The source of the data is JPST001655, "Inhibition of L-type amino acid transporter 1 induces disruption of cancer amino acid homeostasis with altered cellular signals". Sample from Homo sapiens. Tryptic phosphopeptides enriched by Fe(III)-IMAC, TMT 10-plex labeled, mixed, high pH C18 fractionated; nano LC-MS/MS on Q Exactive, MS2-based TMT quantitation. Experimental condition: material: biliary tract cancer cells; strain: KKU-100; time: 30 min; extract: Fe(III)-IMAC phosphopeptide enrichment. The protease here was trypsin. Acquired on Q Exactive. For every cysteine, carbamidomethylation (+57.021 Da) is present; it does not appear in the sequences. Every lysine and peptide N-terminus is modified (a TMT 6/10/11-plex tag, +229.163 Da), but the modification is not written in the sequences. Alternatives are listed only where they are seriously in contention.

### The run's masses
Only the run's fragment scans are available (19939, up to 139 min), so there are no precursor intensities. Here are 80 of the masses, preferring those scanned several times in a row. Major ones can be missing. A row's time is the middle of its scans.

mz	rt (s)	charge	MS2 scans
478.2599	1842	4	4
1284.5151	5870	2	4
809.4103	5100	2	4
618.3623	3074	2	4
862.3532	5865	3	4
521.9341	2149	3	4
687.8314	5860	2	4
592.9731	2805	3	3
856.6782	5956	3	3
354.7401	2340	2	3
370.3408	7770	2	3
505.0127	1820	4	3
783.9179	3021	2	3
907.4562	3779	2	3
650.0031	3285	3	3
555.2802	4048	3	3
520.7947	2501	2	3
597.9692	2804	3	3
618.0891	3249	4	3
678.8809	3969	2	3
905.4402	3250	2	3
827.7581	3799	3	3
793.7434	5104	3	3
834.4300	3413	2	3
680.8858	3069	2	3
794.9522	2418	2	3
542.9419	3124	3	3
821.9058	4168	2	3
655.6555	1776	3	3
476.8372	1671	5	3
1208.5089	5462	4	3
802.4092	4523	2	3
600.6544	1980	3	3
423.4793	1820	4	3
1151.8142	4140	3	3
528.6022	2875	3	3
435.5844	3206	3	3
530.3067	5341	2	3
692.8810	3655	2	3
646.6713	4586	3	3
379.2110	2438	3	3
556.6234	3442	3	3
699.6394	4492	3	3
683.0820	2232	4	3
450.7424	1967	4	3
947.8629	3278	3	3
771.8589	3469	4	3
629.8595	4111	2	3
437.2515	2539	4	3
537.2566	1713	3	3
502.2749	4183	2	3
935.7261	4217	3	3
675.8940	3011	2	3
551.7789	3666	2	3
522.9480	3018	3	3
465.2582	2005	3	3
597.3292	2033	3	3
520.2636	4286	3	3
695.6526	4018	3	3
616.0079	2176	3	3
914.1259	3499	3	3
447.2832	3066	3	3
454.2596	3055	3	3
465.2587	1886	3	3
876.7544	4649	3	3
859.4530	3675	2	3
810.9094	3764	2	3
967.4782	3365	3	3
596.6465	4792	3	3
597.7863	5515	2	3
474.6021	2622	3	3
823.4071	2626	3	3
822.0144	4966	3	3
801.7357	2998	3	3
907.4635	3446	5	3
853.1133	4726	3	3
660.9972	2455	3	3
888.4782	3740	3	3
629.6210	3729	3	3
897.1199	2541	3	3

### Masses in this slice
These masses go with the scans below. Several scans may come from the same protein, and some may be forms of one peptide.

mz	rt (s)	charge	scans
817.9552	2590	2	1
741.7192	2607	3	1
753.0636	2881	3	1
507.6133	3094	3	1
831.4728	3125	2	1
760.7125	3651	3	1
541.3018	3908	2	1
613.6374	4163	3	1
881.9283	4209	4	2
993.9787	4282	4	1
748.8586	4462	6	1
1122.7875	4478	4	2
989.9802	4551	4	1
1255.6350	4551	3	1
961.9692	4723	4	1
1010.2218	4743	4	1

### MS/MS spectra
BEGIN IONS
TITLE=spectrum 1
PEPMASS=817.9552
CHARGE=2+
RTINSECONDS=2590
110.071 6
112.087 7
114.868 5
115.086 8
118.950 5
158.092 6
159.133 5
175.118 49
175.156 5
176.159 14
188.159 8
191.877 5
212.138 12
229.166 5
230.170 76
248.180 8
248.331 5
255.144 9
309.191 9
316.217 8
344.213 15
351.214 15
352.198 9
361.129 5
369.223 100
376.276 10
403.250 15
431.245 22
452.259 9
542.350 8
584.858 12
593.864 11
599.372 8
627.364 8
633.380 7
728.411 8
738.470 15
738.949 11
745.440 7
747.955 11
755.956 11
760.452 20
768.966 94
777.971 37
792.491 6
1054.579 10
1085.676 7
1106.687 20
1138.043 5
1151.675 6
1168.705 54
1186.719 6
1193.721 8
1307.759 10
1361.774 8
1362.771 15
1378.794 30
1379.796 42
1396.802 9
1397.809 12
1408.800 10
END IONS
Peptide: NSPVTKT[+79.9663]PPR (prob. 0.99)
Identified fragments: y1 (175.118), y3 (369.223), b1 (344.213), b2 (431.245), b4 (627.364), b5 (728.411), b6 (1085.676), y1-NH3 (158.092), y2-NH3 (255.144), y3-H2O (351.214), y3-NH3 (352.198), y4-H3PO4 (452.259), y8-H3PO4 (1106.687), y9-H3PO4 (1193.721), b7-H3PO4 (1168.705), b7-H3PO4++ (584.858), b8-H3PO4++ (633.380), a1 (316.217), a2 (403.250), a4 (599.372), parent-H3PO4++ (768.966), Imm-R-NH3 (112.087), cleaved tag (230.170)

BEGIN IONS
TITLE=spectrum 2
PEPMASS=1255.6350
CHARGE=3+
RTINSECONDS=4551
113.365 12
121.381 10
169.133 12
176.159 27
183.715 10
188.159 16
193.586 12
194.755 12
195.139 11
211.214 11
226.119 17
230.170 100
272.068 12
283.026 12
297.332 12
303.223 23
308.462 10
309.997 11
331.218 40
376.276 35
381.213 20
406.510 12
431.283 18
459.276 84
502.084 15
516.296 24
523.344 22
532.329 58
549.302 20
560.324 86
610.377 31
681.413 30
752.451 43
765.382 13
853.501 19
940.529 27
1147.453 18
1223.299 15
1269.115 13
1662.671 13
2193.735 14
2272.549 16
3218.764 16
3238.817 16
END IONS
Peptide: TQTPPVSPAPQPTEERLPSS[+79.9663]PVYEDAASFK (prob. 0.40); else TQTPPVSPAPQPTEERLPSSPVY[+79.9663]EDAASFK (prob. 0.25); else TQTPPVSPAPQPTEERLPS[+79.9663]SPVYEDAASFK (prob. 0.15); else TQTPPVSPAPQPT[+79.9663]EERLPSSPVYEDAASFK (prob. 0.05)
Identified fragments for the first candidate: y1 (376.276), y2 (523.344), y3 (610.377), y4 (681.413), y5 (752.451), b1 (331.218), b2 (459.276), b3 (560.324), b6 (853.501), b7 (940.529), a1 (303.223), a2 (431.283), a3 (532.329), PQ internal (226.119), PPVS internal (381.213), PPVSPA internal (549.302), cleaved tag (230.170)

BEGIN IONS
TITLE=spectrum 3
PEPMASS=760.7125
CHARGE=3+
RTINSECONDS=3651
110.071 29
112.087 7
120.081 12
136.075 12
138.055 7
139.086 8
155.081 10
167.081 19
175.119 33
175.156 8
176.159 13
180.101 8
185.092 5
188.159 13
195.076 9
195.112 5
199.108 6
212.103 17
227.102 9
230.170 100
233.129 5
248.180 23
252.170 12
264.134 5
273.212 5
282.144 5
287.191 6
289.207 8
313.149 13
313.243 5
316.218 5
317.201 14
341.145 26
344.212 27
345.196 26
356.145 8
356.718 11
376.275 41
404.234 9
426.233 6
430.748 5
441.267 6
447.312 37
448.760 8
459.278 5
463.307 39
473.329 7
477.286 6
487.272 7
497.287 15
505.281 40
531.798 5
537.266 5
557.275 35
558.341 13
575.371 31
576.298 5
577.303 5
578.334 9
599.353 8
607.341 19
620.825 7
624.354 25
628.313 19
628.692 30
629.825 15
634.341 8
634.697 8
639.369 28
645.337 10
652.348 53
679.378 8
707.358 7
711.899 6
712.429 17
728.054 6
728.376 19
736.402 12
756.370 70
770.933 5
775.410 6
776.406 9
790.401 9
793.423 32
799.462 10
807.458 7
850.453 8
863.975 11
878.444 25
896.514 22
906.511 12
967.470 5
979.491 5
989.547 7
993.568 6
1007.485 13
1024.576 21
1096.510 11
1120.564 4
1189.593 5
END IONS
Peptide: SSTFPEELS[+79.9663]PPSHQAK (prob. 0.99)
Identified fragments: y1 (376.275), y2 (447.312), y3 (575.371), y4 (712.429), y4++ (356.718), y5 (799.462), y6 (896.514), y6++ (448.760), y7 (993.568), y7++ (497.287), b1 (317.201), b2 (404.234), b3 (505.281), b4 (652.348), b6 (878.444), b7 (1007.485), b8 (1120.564), y3-NH3 (558.341), y8-H3PO4++ (531.798), b3-H2O (487.272), b4-H2O (634.341), b9-H3PO4 (1189.593), a1 (289.207), a3 (477.286), a4 (624.354), a6 (850.453), a7 (979.491), parent-H3PO4+++ (728.054), PPS-H2O internal (264.134), PPS internal (282.144), PEE internal (356.145), Imm-H (110.071), Imm-F (120.081), cleaved tag (230.170)

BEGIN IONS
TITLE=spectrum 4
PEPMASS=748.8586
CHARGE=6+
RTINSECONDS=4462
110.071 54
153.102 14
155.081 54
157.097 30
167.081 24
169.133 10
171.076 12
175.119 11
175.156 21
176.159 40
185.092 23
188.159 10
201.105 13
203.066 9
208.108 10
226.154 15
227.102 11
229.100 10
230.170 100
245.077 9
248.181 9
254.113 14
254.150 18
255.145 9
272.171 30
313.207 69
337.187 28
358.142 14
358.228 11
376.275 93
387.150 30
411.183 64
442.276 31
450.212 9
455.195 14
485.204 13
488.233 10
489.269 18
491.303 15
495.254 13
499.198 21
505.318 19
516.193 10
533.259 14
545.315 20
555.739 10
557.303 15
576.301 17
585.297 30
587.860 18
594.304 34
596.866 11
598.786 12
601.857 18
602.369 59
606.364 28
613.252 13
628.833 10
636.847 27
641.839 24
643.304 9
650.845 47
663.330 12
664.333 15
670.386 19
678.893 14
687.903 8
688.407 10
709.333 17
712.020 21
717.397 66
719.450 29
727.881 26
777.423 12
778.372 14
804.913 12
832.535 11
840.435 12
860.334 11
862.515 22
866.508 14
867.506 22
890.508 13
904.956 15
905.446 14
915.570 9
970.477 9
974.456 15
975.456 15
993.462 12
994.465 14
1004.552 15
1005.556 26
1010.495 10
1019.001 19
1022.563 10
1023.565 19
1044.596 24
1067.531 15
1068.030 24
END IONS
Peptide: T[+79.9663]PPRDLPTIPGVTSPSSDEPPMEASQSHLRNS[+79.9663]PEDK (prob. 0.60); else T[+79.9663]PPRDLPTIPGVTSPSSDEPPMEASQS[+79.9663]HLRNSPEDK (prob. 0.20); else T[+79.9663]PPRDLPTIPGVTSPSSDEPPMEAS[+79.9663]QSHLRNSPEDK (prob. 0.10)
Identified fragments for the first candidate: y1 (376.275), y2 (491.303), y4 (717.397), b1 (411.183), b6++ (495.254), b8++ (594.304), b9++ (650.845), b11++ (727.881), b12++ (777.423), y12-H3PO4++ (804.913), y13-H3PO4++ (840.435), y14-H3PO4++ (904.956), y15-H3PO4++ (970.477), y16-H3PO4++ (1019.001), y17-H3PO4++ (1067.531), b8-H3PO4++ (545.315), b8-H2O++ (585.297), b9-H3PO4++ (601.857), b9-H2O++ (641.839), b11-H3PO4++ (678.893), PGV internal (254.150), PME internal (358.142), PSSD internal (387.150), EPPM internal (455.195), PSSDE internal (516.193), Imm-H (110.071), cleaved tag (230.170), y17-H3PO4++ isotope (1068.030)

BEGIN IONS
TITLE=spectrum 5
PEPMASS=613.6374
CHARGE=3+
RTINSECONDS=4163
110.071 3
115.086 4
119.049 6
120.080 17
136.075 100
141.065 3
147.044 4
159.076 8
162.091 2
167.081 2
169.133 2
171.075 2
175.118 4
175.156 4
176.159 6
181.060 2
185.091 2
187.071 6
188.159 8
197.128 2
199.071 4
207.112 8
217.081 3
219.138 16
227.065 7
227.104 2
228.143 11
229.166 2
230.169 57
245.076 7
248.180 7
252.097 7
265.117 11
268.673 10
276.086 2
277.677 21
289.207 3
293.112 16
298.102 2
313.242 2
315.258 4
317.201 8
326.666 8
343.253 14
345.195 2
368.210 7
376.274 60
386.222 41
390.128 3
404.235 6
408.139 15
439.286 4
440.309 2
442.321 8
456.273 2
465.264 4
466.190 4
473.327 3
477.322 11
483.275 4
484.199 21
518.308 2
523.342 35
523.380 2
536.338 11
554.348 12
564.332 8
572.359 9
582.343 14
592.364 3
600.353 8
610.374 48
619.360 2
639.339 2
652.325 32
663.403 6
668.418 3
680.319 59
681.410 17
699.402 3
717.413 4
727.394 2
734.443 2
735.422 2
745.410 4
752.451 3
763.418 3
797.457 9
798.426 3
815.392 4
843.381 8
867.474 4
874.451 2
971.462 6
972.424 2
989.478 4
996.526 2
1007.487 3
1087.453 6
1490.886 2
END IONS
Peptide: SS[+79.9663]PVYEDAASFK (prob. 0.99)
Identified fragments: y1 (376.274), y2 (523.342), y3 (610.374), y4 (681.410), y5 (752.451), y6 (867.474), y7 (996.526), b1 (317.201), b2 (484.199), b4 (680.319), b5 (843.381), b6 (972.424), b7 (1087.453), y3-H2O (592.364), y4-H2O (663.403), y5-H2O (734.443), y5-NH3 (735.422), y5-NH3++ (368.210), b2-H3PO4 (386.222), b2-H2O (466.190), b3-H3PO4 (483.275), b4-H3PO4 (582.343), b5-H3PO4 (745.410), b6-H3PO4 (874.451), b7-H3PO4 (989.478), a1 (289.207), a4 (652.325), a5 (815.392), AS-H2O internal (141.065), AS internal (159.076), PV-CO internal (169.133), DA internal (187.071), PV internal (197.128), ED-CO internal (217.081), ED-H2O internal (227.065), ED internal (245.076), YE-CO internal (265.117), YE internal (293.112), YED-H2O internal (390.128), YED internal (408.139), Imm-F (120.080), Imm-Y (136.075), cleaved tag (230.169)

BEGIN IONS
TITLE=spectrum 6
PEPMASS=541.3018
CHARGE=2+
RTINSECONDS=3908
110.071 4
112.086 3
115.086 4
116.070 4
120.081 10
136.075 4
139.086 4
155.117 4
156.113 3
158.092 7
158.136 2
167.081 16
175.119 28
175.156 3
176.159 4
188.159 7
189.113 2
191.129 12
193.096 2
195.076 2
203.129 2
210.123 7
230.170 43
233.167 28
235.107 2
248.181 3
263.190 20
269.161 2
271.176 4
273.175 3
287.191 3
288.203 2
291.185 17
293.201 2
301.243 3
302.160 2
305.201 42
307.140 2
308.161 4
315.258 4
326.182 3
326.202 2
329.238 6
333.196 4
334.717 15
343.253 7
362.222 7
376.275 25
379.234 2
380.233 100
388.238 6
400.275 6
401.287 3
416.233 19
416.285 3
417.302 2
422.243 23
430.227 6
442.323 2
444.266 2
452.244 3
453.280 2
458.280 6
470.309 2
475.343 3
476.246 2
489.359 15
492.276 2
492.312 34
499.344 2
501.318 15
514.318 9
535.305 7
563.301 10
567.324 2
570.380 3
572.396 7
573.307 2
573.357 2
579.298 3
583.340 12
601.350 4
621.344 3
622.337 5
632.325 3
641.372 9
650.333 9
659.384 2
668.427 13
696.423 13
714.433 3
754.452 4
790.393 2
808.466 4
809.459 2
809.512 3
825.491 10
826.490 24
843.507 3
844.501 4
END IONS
Peptide: LGNS[+79.9663]LLR (prob. 0.80)
Identified fragments: y1 (175.119), y2 (288.203), y3 (401.287), b1 (343.253), b2 (400.275), b3 (514.318), y1-NH3 (158.092), y2-NH3 (271.176), y4-H3PO4 (470.309), y6-H3PO4 (641.372), b4-H3PO4 (583.340), b5-H3PO4 (696.423), b6-H3PO4 (809.512), a1 (315.258), parent-H3PO4++ (492.312), Imm-R-NH3 (112.086), cleaved tag (230.170)

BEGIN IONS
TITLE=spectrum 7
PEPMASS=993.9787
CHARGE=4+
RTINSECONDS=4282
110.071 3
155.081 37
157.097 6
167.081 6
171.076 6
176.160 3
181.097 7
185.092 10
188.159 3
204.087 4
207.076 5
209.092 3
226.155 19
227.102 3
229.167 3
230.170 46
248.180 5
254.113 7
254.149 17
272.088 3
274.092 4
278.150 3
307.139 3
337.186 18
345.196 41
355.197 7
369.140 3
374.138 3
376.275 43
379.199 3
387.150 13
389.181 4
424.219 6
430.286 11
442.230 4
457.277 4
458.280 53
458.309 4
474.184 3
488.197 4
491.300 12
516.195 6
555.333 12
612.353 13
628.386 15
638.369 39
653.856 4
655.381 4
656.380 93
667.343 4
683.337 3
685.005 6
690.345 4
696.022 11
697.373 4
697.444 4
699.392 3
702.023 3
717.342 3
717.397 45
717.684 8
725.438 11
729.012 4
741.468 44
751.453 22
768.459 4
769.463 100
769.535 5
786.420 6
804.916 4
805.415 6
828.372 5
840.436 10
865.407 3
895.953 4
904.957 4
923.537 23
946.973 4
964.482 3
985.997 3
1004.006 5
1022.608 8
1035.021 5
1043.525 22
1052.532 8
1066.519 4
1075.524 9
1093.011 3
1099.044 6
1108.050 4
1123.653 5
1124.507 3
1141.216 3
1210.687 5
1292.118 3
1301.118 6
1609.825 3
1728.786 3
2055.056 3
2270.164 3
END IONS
Peptide: DLPTIPGVTSPSSDEPPM[+15.9949]EASQSHLRNS[+79.9663]PEDK (prob. 0.98)
Identified fragments: y1 (376.275), y2 (491.300), y4 (717.397), y17++ (1124.507), b1 (345.196), b2 (458.280), b3 (555.333), b4 (656.380), b5 (769.463), b7 (923.537), b8 (1022.608), b9 (1123.653), b10 (1210.687), y4-H2O (699.392), y5-H3PO4 (786.420), y9-H3PO4++ (653.856), y10-H3PO4++ (697.373), y12-H3PO4++ (804.916), y13-H3PO4++ (840.436), y14-H3PO4++ (904.957), y17-H3PO4++ (1075.524), b4-H2O (638.369), b5-H2O (751.453), a2 (430.286), a4 (628.386), a5 (741.468), PG internal (155.081), GV internal (157.097), SP-H2O internal (167.081), SP internal (185.092), EP-H2O internal (209.092), EP internal (227.102), PGV internal (254.149), PGVT internal (355.197), PM[+15.9949]E internal (374.138), PSSD internal (387.150), PGVTS internal (442.230), PSSDE internal (516.195), Imm-H (110.071), cleaved tag (230.170), y12-H3PO4++ isotope (805.415)

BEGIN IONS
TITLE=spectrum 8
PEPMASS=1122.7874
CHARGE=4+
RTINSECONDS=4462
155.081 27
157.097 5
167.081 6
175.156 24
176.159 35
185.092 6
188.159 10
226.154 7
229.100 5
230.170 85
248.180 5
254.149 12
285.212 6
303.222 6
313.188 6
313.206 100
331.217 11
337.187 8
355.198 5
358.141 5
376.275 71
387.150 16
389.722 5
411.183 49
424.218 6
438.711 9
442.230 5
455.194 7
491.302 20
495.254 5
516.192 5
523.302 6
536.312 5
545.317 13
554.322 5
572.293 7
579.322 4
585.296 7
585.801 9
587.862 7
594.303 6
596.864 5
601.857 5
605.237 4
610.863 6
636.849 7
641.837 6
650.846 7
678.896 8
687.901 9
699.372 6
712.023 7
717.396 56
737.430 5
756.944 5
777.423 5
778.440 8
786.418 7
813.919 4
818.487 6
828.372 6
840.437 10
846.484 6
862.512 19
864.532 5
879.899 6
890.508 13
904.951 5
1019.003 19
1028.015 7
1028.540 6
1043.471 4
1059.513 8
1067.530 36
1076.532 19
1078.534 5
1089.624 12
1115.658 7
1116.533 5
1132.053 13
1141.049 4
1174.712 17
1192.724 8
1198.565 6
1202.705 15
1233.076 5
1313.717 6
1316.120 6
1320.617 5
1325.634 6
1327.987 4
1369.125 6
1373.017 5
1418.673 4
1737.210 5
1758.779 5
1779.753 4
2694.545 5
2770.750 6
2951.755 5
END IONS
Compared with scan 7, this peptide measures about 515.23 Da heavier. The peaks in common include that scan's y1, y2 and y4.
Peptide: T[+79.9663]PPRDLPTIPGVTSPSSDEPPMEASQSHLRNS[+79.9663]PEDK (prob. 0.80); else T[+79.9663]PPRDLPTIPGVTSPSSDEPPMEASQS[+79.9663]HLRNSPEDK (prob. 0.10); else T[+79.9663]PPRDLPTIPGVTSPSSDEPPMEAS[+79.9663]QSHLRNSPEDK (prob. 0.05)
Identified fragments for the first candidate: y1 (376.275), y2 (491.302), y4 (717.396), b1 (411.183), b5++ (438.711), b6++ (495.254), b8++ (594.303), b9++ (650.846), b10++ (699.372), b12++ (777.423), y5-H3PO4 (786.418), y13-H3PO4++ (840.437), y14-H3PO4++ (904.951), y16-H3PO4++ (1019.003), y17-H3PO4++ (1067.530), y18-H3PO4++ (1132.053), y20-H3PO4++ (1233.076), b5-H3PO4 (778.440), b5-H3PO4++ (389.722), b8-H3PO4 (1089.624), b8-H3PO4++ (545.317), b8-H2O++ (585.296), b9-H3PO4 (1202.705), b9-H3PO4++ (601.857), b9-H2O++ (641.837), b11-H3PO4++ (678.896), PGV internal (254.149), PGVT internal (355.198), PME internal (358.141), PSSD internal (387.150), PGVTS internal (442.230), EPPM internal (455.194), PSSDE internal (516.192), PPRDL internal (579.322), cleaved tag (230.170), b8-H2O++ isotope (585.801)

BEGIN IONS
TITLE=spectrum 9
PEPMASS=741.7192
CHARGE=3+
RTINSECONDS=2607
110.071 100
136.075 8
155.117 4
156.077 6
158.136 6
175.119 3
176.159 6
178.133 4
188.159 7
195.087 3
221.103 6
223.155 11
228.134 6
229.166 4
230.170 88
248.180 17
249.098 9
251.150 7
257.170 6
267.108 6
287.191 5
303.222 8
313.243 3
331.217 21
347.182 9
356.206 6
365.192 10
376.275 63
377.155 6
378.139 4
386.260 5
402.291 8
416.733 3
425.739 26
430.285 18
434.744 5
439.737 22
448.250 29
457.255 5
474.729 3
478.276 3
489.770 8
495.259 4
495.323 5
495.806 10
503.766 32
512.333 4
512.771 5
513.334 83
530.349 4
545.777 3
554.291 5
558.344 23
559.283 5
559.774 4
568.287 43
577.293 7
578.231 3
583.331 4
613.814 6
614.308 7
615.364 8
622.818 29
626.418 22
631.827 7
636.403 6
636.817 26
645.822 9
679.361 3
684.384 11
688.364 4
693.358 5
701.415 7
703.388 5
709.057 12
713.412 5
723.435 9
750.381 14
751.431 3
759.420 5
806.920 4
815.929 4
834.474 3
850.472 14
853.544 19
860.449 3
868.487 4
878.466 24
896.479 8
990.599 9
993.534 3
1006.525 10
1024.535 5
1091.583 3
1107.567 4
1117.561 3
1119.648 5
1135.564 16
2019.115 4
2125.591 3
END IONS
Peptide: TVQGS[+79.9663]GHQEHINIHK (prob. 0.99)
Identified fragments: y1 (376.275), y2 (513.334), y2++ (257.170), y3 (626.418), y5 (853.544), y6 (990.599), y6++ (495.806), y7 (1119.648), b1 (331.217), b2 (430.285), b3 (558.344), b4 (615.364), y2-H2O (495.323), y4-NH3 (723.435), b5-H3PO4 (684.384), b7-H3PO4 (878.466), b7-H3PO4++ (439.737), b8-H3PO4 (1006.525), b8-H3PO4++ (503.766), b9-H3PO4 (1135.564), b9-H3PO4++ (568.287), b10-H3PO4++ (636.817), b11-H3PO4++ (693.358), b12-H3PO4++ (750.381), b13-H3PO4++ (806.920), a1 (303.222), a2 (402.291), a3 (530.349), parent-H3PO4+++ (709.057), GH internal (195.087), HI-CO internal (223.155), VQ internal (228.134), EH-H2O internal (249.098), HI internal (251.150), EH internal (267.108), HIN internal (365.192), HINI internal (478.276), Imm-H (110.071), cleaved tag (230.170)

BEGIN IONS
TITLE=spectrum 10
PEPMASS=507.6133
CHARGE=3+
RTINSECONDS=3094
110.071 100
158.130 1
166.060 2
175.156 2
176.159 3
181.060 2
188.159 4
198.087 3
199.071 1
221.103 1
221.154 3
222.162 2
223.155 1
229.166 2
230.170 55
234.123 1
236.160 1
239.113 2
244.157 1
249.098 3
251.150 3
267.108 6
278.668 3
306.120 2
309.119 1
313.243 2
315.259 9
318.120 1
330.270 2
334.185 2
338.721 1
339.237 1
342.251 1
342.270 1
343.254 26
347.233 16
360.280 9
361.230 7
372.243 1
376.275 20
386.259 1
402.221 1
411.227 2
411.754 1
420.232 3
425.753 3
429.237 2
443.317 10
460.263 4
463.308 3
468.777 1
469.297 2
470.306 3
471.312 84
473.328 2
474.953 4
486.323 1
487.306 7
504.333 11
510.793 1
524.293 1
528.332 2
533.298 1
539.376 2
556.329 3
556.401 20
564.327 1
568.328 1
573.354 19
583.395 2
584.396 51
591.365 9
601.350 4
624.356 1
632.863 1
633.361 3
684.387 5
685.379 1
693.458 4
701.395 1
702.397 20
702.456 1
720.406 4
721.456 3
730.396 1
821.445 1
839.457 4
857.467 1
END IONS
Peptide: LQLHES[+79.9663]QK (prob. 0.99)
Identified fragments: y1 (376.275), y2 (504.333), b1 (343.254), b2 (471.312), b3 (584.396), b4 (721.456), b4++ (361.230), b5++ (425.753), y2-H2O (486.323), y2-NH3 (487.306), y2-NH3++ (244.157), y3-H3PO4 (573.354), y4-H3PO4 (702.397), y5-H3PO4 (839.457), y5-H3PO4++ (420.232), b6-H3PO4++ (460.263), b7-H3PO4++ (524.293), a1 (315.259), a2 (443.317), a3 (556.401), a4 (693.458), parent-H3PO4+++ (474.953), LH-CO internal (223.155), HE-CO internal (239.113), HE-H2O internal (249.098), LH internal (251.150), HE internal (267.108), Imm-H (110.071), cleaved tag (230.170)

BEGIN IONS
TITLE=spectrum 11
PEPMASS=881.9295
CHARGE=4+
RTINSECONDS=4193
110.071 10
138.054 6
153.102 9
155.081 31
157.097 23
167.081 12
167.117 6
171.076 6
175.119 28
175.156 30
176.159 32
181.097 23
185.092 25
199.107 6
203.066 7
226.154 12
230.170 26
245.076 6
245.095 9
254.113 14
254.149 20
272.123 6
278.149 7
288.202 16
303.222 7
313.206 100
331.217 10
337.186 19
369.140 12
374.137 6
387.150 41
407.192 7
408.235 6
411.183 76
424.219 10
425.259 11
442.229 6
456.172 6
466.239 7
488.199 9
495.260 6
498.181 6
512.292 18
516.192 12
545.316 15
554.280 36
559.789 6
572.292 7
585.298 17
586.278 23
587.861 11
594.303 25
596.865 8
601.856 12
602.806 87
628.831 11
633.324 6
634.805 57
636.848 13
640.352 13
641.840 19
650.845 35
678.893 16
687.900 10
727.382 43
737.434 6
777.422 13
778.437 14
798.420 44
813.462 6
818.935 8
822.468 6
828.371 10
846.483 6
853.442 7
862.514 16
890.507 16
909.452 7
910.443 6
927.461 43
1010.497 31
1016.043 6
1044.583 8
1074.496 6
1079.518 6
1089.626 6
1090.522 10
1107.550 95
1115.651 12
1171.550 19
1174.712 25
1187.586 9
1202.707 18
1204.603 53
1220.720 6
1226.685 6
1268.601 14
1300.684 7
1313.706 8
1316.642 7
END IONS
Peptide: T[+79.9663]PPRDLPTIPGVTSPSSDEPPM[+15.9949]EASQSHLR (prob. 0.98)
Identified fragments: y1 (175.119), y2 (288.202), y3 (425.259), y4 (512.292), y5 (640.352), y6 (727.382), y7 (798.420), y8 (927.461), y9 (1074.496), y10 (1171.550), y10++ (586.278), y11 (1268.601), y11++ (634.805), b1 (411.183), b8++ (594.303), b9 (1300.684), b9++ (650.845), b12++ (777.422), y3-NH3 (408.235), y8-H2O (909.452), y8-NH3 (910.443), y9-CH4SO (1010.497), y10-CH4SO (1107.550), y10-CH4SO++ (554.280), y11-CH4SO (1204.603), y11-CH4SO++ (602.806), b5-H3PO4 (778.437), b8-H3PO4 (1089.626), b8-H3PO4++ (545.316), b8-H2O++ (585.298), b9-H3PO4 (1202.707), b9-H3PO4++ (601.856), b9-H2O++ (641.840), b11-H3PO4++ (678.893), b13-H2O++ (818.935), b14-H3PO4++ (822.468), SPS-H2O internal (254.113), PGV internal (254.149), SPS internal (272.123), PM[+15.9949]E internal (374.137), PSSD internal (387.150), PGVTS internal (442.229), PPRD internal (466.239), PSSDE internal (516.192), Imm-H (110.071), cleaved tag (230.170)

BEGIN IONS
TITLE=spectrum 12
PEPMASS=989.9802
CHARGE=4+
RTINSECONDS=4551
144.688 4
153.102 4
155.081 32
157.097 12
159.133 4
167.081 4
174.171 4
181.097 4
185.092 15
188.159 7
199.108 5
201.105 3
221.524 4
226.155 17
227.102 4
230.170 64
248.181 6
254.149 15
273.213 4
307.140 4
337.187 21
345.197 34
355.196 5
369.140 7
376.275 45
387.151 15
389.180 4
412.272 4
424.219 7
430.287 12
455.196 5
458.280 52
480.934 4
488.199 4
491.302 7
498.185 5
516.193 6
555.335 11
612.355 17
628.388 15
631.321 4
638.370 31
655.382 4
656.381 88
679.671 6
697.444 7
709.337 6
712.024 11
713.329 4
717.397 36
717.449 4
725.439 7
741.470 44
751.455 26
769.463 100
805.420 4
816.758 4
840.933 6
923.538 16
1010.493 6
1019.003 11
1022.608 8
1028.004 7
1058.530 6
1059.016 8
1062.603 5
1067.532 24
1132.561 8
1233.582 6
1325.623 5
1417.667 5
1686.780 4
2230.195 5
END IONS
Against scan 7, the neutral mass is about 15.99 Da lighter. The peaks in common include that scan's b3, b4, b5, b7, b8, y1, y2 and y4.
Peptide: DLPTIPGVTSPSSDEPPMEASQSHLRNS[+79.9663]PEDK (prob. 0.65); else DLPTIPGVTSPSSDEPPMEASQS[+79.9663]HLRNSPEDK (prob. 0.10); else DLPTIPGVTSPSSDEPPMEAS[+79.9663]QSHLRNSPEDK (prob. 0.10)
Identified fragments for the first candidate: y1 (376.275), y2 (491.302), y4 (717.397), b1 (345.197), b2 (458.280), b3 (555.335), b4 (656.381), b5 (769.463), b7 (923.538), b8 (1022.608), y16-H3PO4++ (1019.003), y17-H3PO4++ (1067.532), b4-H2O (638.370), b5-H2O (751.455), a2 (430.287), a4 (628.388), a5 (741.470), PG internal (155.081), GV internal (157.097), SP-H2O internal (167.081), PT-H2O internal (181.097), SP internal (185.092), PT internal (199.108), EP internal (227.102), PGV internal (254.149), PGVT internal (355.196), PSSD internal (387.151), EPPM internal (455.196), PSSDE internal (516.193), cleaved tag (230.170)

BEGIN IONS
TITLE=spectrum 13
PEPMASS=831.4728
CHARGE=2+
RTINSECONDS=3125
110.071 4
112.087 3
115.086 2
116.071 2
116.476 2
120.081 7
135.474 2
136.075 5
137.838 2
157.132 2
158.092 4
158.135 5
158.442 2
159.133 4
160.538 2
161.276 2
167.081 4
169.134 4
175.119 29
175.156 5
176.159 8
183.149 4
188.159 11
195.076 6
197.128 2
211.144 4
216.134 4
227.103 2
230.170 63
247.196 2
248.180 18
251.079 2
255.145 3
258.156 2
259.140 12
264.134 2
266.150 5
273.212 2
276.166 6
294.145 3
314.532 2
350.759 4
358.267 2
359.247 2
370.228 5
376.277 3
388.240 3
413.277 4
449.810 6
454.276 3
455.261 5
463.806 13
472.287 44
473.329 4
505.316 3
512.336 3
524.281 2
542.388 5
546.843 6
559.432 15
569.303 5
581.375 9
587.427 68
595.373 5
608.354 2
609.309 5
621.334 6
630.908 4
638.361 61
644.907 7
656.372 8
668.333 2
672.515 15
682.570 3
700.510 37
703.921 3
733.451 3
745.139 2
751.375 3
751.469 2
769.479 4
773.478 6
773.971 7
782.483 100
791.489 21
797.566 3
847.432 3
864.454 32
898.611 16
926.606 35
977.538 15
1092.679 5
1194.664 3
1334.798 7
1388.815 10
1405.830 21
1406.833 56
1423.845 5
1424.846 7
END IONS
Peptide: KIPEPS[+79.9663]PVTR (prob. 0.99)
Identified fragments: y1 (175.119), y2 (276.166), y4 (472.287), b1 (587.427), b2 (700.510), b3 (797.566), b4 (926.606), b5++ (512.336), y1-NH3 (158.092), y2-H2O (258.156), y2-NH3 (259.140), y4-H2O (454.276), y4-NH3 (455.261), y6-H3PO4 (638.361), y8-H3PO4 (864.454), y9-H3PO4 (977.538), b6-H3PO4 (1092.679), b6-H3PO4++ (546.843), b7-H3PO4++ (595.373), b8-H3PO4++ (644.907), a1 (559.432), a2 (672.515), a4 (898.611), parent-H3PO4++ (782.483), PV-CO internal (169.134), IP-CO internal (183.149), PV internal (197.128), IP internal (211.144), PE internal (227.103), Imm-R-NH3 (112.087), cleaved tag (230.170)

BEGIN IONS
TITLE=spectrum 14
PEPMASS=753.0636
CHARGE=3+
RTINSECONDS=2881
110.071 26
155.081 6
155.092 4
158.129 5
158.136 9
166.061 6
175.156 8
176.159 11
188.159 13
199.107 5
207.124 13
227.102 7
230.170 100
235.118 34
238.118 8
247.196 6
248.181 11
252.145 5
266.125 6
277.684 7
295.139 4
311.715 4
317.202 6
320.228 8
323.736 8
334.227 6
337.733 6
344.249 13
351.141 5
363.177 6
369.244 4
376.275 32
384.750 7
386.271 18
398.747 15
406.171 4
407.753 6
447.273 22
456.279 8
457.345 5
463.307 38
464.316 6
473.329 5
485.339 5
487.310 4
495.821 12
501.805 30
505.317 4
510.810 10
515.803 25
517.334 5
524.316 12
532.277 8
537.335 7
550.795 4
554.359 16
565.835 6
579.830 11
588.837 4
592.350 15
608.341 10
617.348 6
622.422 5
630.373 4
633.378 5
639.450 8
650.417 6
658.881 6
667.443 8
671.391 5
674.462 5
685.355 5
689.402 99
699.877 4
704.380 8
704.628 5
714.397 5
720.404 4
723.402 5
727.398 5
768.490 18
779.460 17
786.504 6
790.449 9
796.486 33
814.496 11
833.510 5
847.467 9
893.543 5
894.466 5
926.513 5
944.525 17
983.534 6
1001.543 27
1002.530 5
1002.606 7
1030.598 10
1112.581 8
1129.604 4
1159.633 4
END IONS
Peptide: RVS[+79.9663]LEPHQGPGTPESK (prob. 0.99)
Identified fragments: y1 (376.275), y2 (463.307), y3 (592.350), y4 (689.402), y5 (790.449), y6 (847.467), y7 (944.525), y8 (1001.543), y9 (1129.604), b1 (386.271), b2 (485.339), b5 (894.466), y4-H2O (671.391), y7-H2O (926.513), y8-H2O (983.534), y9-NH3 (1112.581), b3-H3PO4 (554.359), b3-H3PO4++ (277.684), b4-H3PO4 (667.443), b4-H3PO4++ (334.227), b5-H3PO4 (796.486), b5-H3PO4++ (398.747), b6-H3PO4 (893.543), b6-H3PO4++ (447.273), b7-H3PO4 (1030.598), b7-H3PO4++ (515.803), b8-H3PO4++ (579.830), b9-H3PO4++ (608.341), a2 (457.345), parent-H3PO4+++ (720.404), GP internal (155.081), TP internal (199.107), PH-CO internal (207.124), EP internal (227.102), PH internal (235.118), HQ internal (266.125), PHQ internal (363.177), Imm-H (110.071), cleaved tag (230.170)

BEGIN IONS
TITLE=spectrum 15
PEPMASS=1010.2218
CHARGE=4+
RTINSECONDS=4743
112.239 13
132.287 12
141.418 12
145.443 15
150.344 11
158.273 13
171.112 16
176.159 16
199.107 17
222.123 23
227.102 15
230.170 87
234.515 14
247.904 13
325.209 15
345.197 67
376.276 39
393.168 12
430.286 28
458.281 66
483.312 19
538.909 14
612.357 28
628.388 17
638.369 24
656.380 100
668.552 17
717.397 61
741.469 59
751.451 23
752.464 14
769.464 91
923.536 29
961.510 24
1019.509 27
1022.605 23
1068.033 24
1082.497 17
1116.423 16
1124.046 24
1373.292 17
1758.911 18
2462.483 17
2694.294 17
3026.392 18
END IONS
Peptide: DLPTIPGVTS[+79.9663]PSSDEPPMEASQSHLRNS[+79.9663]PEDK with an M+1 precursor (prob. 0.30); else DLPTIPGVTSPSSDEPPMEASQS[+79.9663]HLRNS[+79.9663]PEDK with an M+1 precursor (prob. 0.05); else DLPTIPGVTS[+79.9663]PSSDEPPMEASQS[+79.9663]HLRNSPEDK with an M+1 precursor (prob. 0.05); else DLPTIPGVTSPSS[+79.9663]DEPPMEASQSHLRNS[+79.9663]PEDK with an M+1 precursor (prob. 0.05)
Identified fragments for the first candidate: y1 (376.276), y4 (717.397), b1 (345.197), b2 (458.281), b4 (656.380), b5 (769.464), b7 (923.536), b8 (1022.605), b4-H2O (638.369), b5-H2O (751.451), a2 (430.286), a4 (628.388), a5 (741.469), PT-CO internal (171.112), PT internal (199.107), EP internal (227.102), cleaved tag (230.170)

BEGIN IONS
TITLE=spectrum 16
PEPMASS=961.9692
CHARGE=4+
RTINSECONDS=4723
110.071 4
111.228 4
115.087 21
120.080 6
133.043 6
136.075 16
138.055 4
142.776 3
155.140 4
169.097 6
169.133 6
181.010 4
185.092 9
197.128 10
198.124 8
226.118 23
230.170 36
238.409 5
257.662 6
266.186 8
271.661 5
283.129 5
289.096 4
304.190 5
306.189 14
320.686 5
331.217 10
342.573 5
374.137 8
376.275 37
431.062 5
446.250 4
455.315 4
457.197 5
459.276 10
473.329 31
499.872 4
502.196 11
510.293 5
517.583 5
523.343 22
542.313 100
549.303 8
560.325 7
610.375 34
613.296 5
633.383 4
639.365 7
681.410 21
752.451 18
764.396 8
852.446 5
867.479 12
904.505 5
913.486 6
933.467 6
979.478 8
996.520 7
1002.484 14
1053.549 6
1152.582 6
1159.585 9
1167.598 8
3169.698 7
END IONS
Peptide: TQT[+79.9663]PPVSPAPQPTEERLPSS[+79.9663]PVYEDAASFK (prob. 0.45); else TQT[+79.9663]PPVS[+79.9663]PAPQPTEERLPSSPVYEDAASFK (prob. 0.20); else TQT[+79.9663]PPVSPAPQPTEERLPS[+79.9663]SPVYEDAASFK (prob. 0.10); else TQT[+79.9663]PPVSPAPQPT[+79.9663]EERLPSSPVYEDAASFK (prob. 0.05)
Identified fragments for the first candidate: y1 (376.275), y2 (523.343), y3 (610.375), y4 (681.410), y5 (752.451), y6 (867.479), y7 (996.520), y8 (1159.585), b1 (331.217), b2 (459.276), b6 (933.467), y19-H3PO4++ (1167.598), b3-H3PO4 (542.313), b4-H3PO4 (639.365), b7-H2O (1002.484), PA internal (169.097), PV-CO internal (169.133), SP internal (185.092), PV internal (197.128), PQ-CO internal (198.124), PQ internal (226.118), PPVSPA internal (549.303), PTEER internal (613.296), Imm-F (120.080), Imm-Y (136.075), cleaved tag (230.170)

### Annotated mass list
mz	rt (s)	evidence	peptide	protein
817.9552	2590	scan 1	NSPVTKT[+79.9663]PPR	EIF4EBP1
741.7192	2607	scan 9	TVQGS[+79.9663]GHQEHINIHK	CTTN
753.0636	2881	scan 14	RVS[+79.9663]LEPHQGPGTPESK	NUMA1
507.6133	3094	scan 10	LQLHES[+79.9663]QK	CTTN
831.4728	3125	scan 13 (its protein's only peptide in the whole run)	KIPEPS[+79.9663]PVTR	KIF21A (rests on one peptide)
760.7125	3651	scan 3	SSTFPEELS[+79.9663]PPSHQAK	NUMA1
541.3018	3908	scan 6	LGNS[+79.9663]LLR (uncertain)	NUMA1, if the peptide is right
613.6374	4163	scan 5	SS[+79.9663]PVYEDAASFK	CTTN
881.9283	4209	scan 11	T[+79.9663]PPRDLPTIPGVTSPSSDEPPM[+15.9949]EASQSHLR	EIF4EBP1
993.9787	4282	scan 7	DLPTIPGVTSPSSDEPPM[+15.9949]EASQSHLRNS[+79.9663]PEDK	EIF4EBP1
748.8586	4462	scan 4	T[+79.9663]PPRDLPTIPGVTSPSSDEPPMEASQSHLRNS[+79.9663]PEDK (site uncertain)	EIF4EBP1
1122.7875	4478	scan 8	T[+79.9663]PPRDLPTIPGVTSPSSDEPPMEASQSHLRNS[+79.9663]PEDK (site uncertain)	EIF4EBP1
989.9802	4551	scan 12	DLPTIPGVTSPSSDEPPMEASQSHLRNS[+79.9663]PEDK (site uncertain)	EIF4EBP1
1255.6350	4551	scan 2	TQTPPVSPAPQPTEERLPSS[+79.9663]PVYEDAASFK (site uncertain)	CTTN
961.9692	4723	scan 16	TQT[+79.9663]PPVSPAPQPTEERLPSS[+79.9663]PVYEDAASFK (site uncertain)	CTTN
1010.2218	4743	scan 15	DLPTIPGVTS[+79.9663]PSSDEPPMEASQSHLRNS[+79.9663]PEDK with an M+1 precursor (only a guess)	EIF4EBP1, if the peptide is right

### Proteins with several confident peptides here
- Scans 1, 4, 7, 8, 11 and 12: 4 peptides of Eukaryotic translation initiation factor 4E-binding protein 1 (EIF4EBP1, Q13541). These scans cover residues 64-105 of its 118 residues. Scan 15 may belong here too.
- Scans 2, 5, 9, 10 and 16: 4 peptides of Src substrate cortactin (CTTN, Q14247). These scans cover residues 43-57, 256-263 and 399-428 of its 550 residues.
- Scans 3 and 14: 2 peptides of Nuclear mitotic apparatus protein 1 (NUMA1, Q14980). These scans cover residues 161-176 and 1989-2004 of its 2115 residues. Scan 6 may belong here too.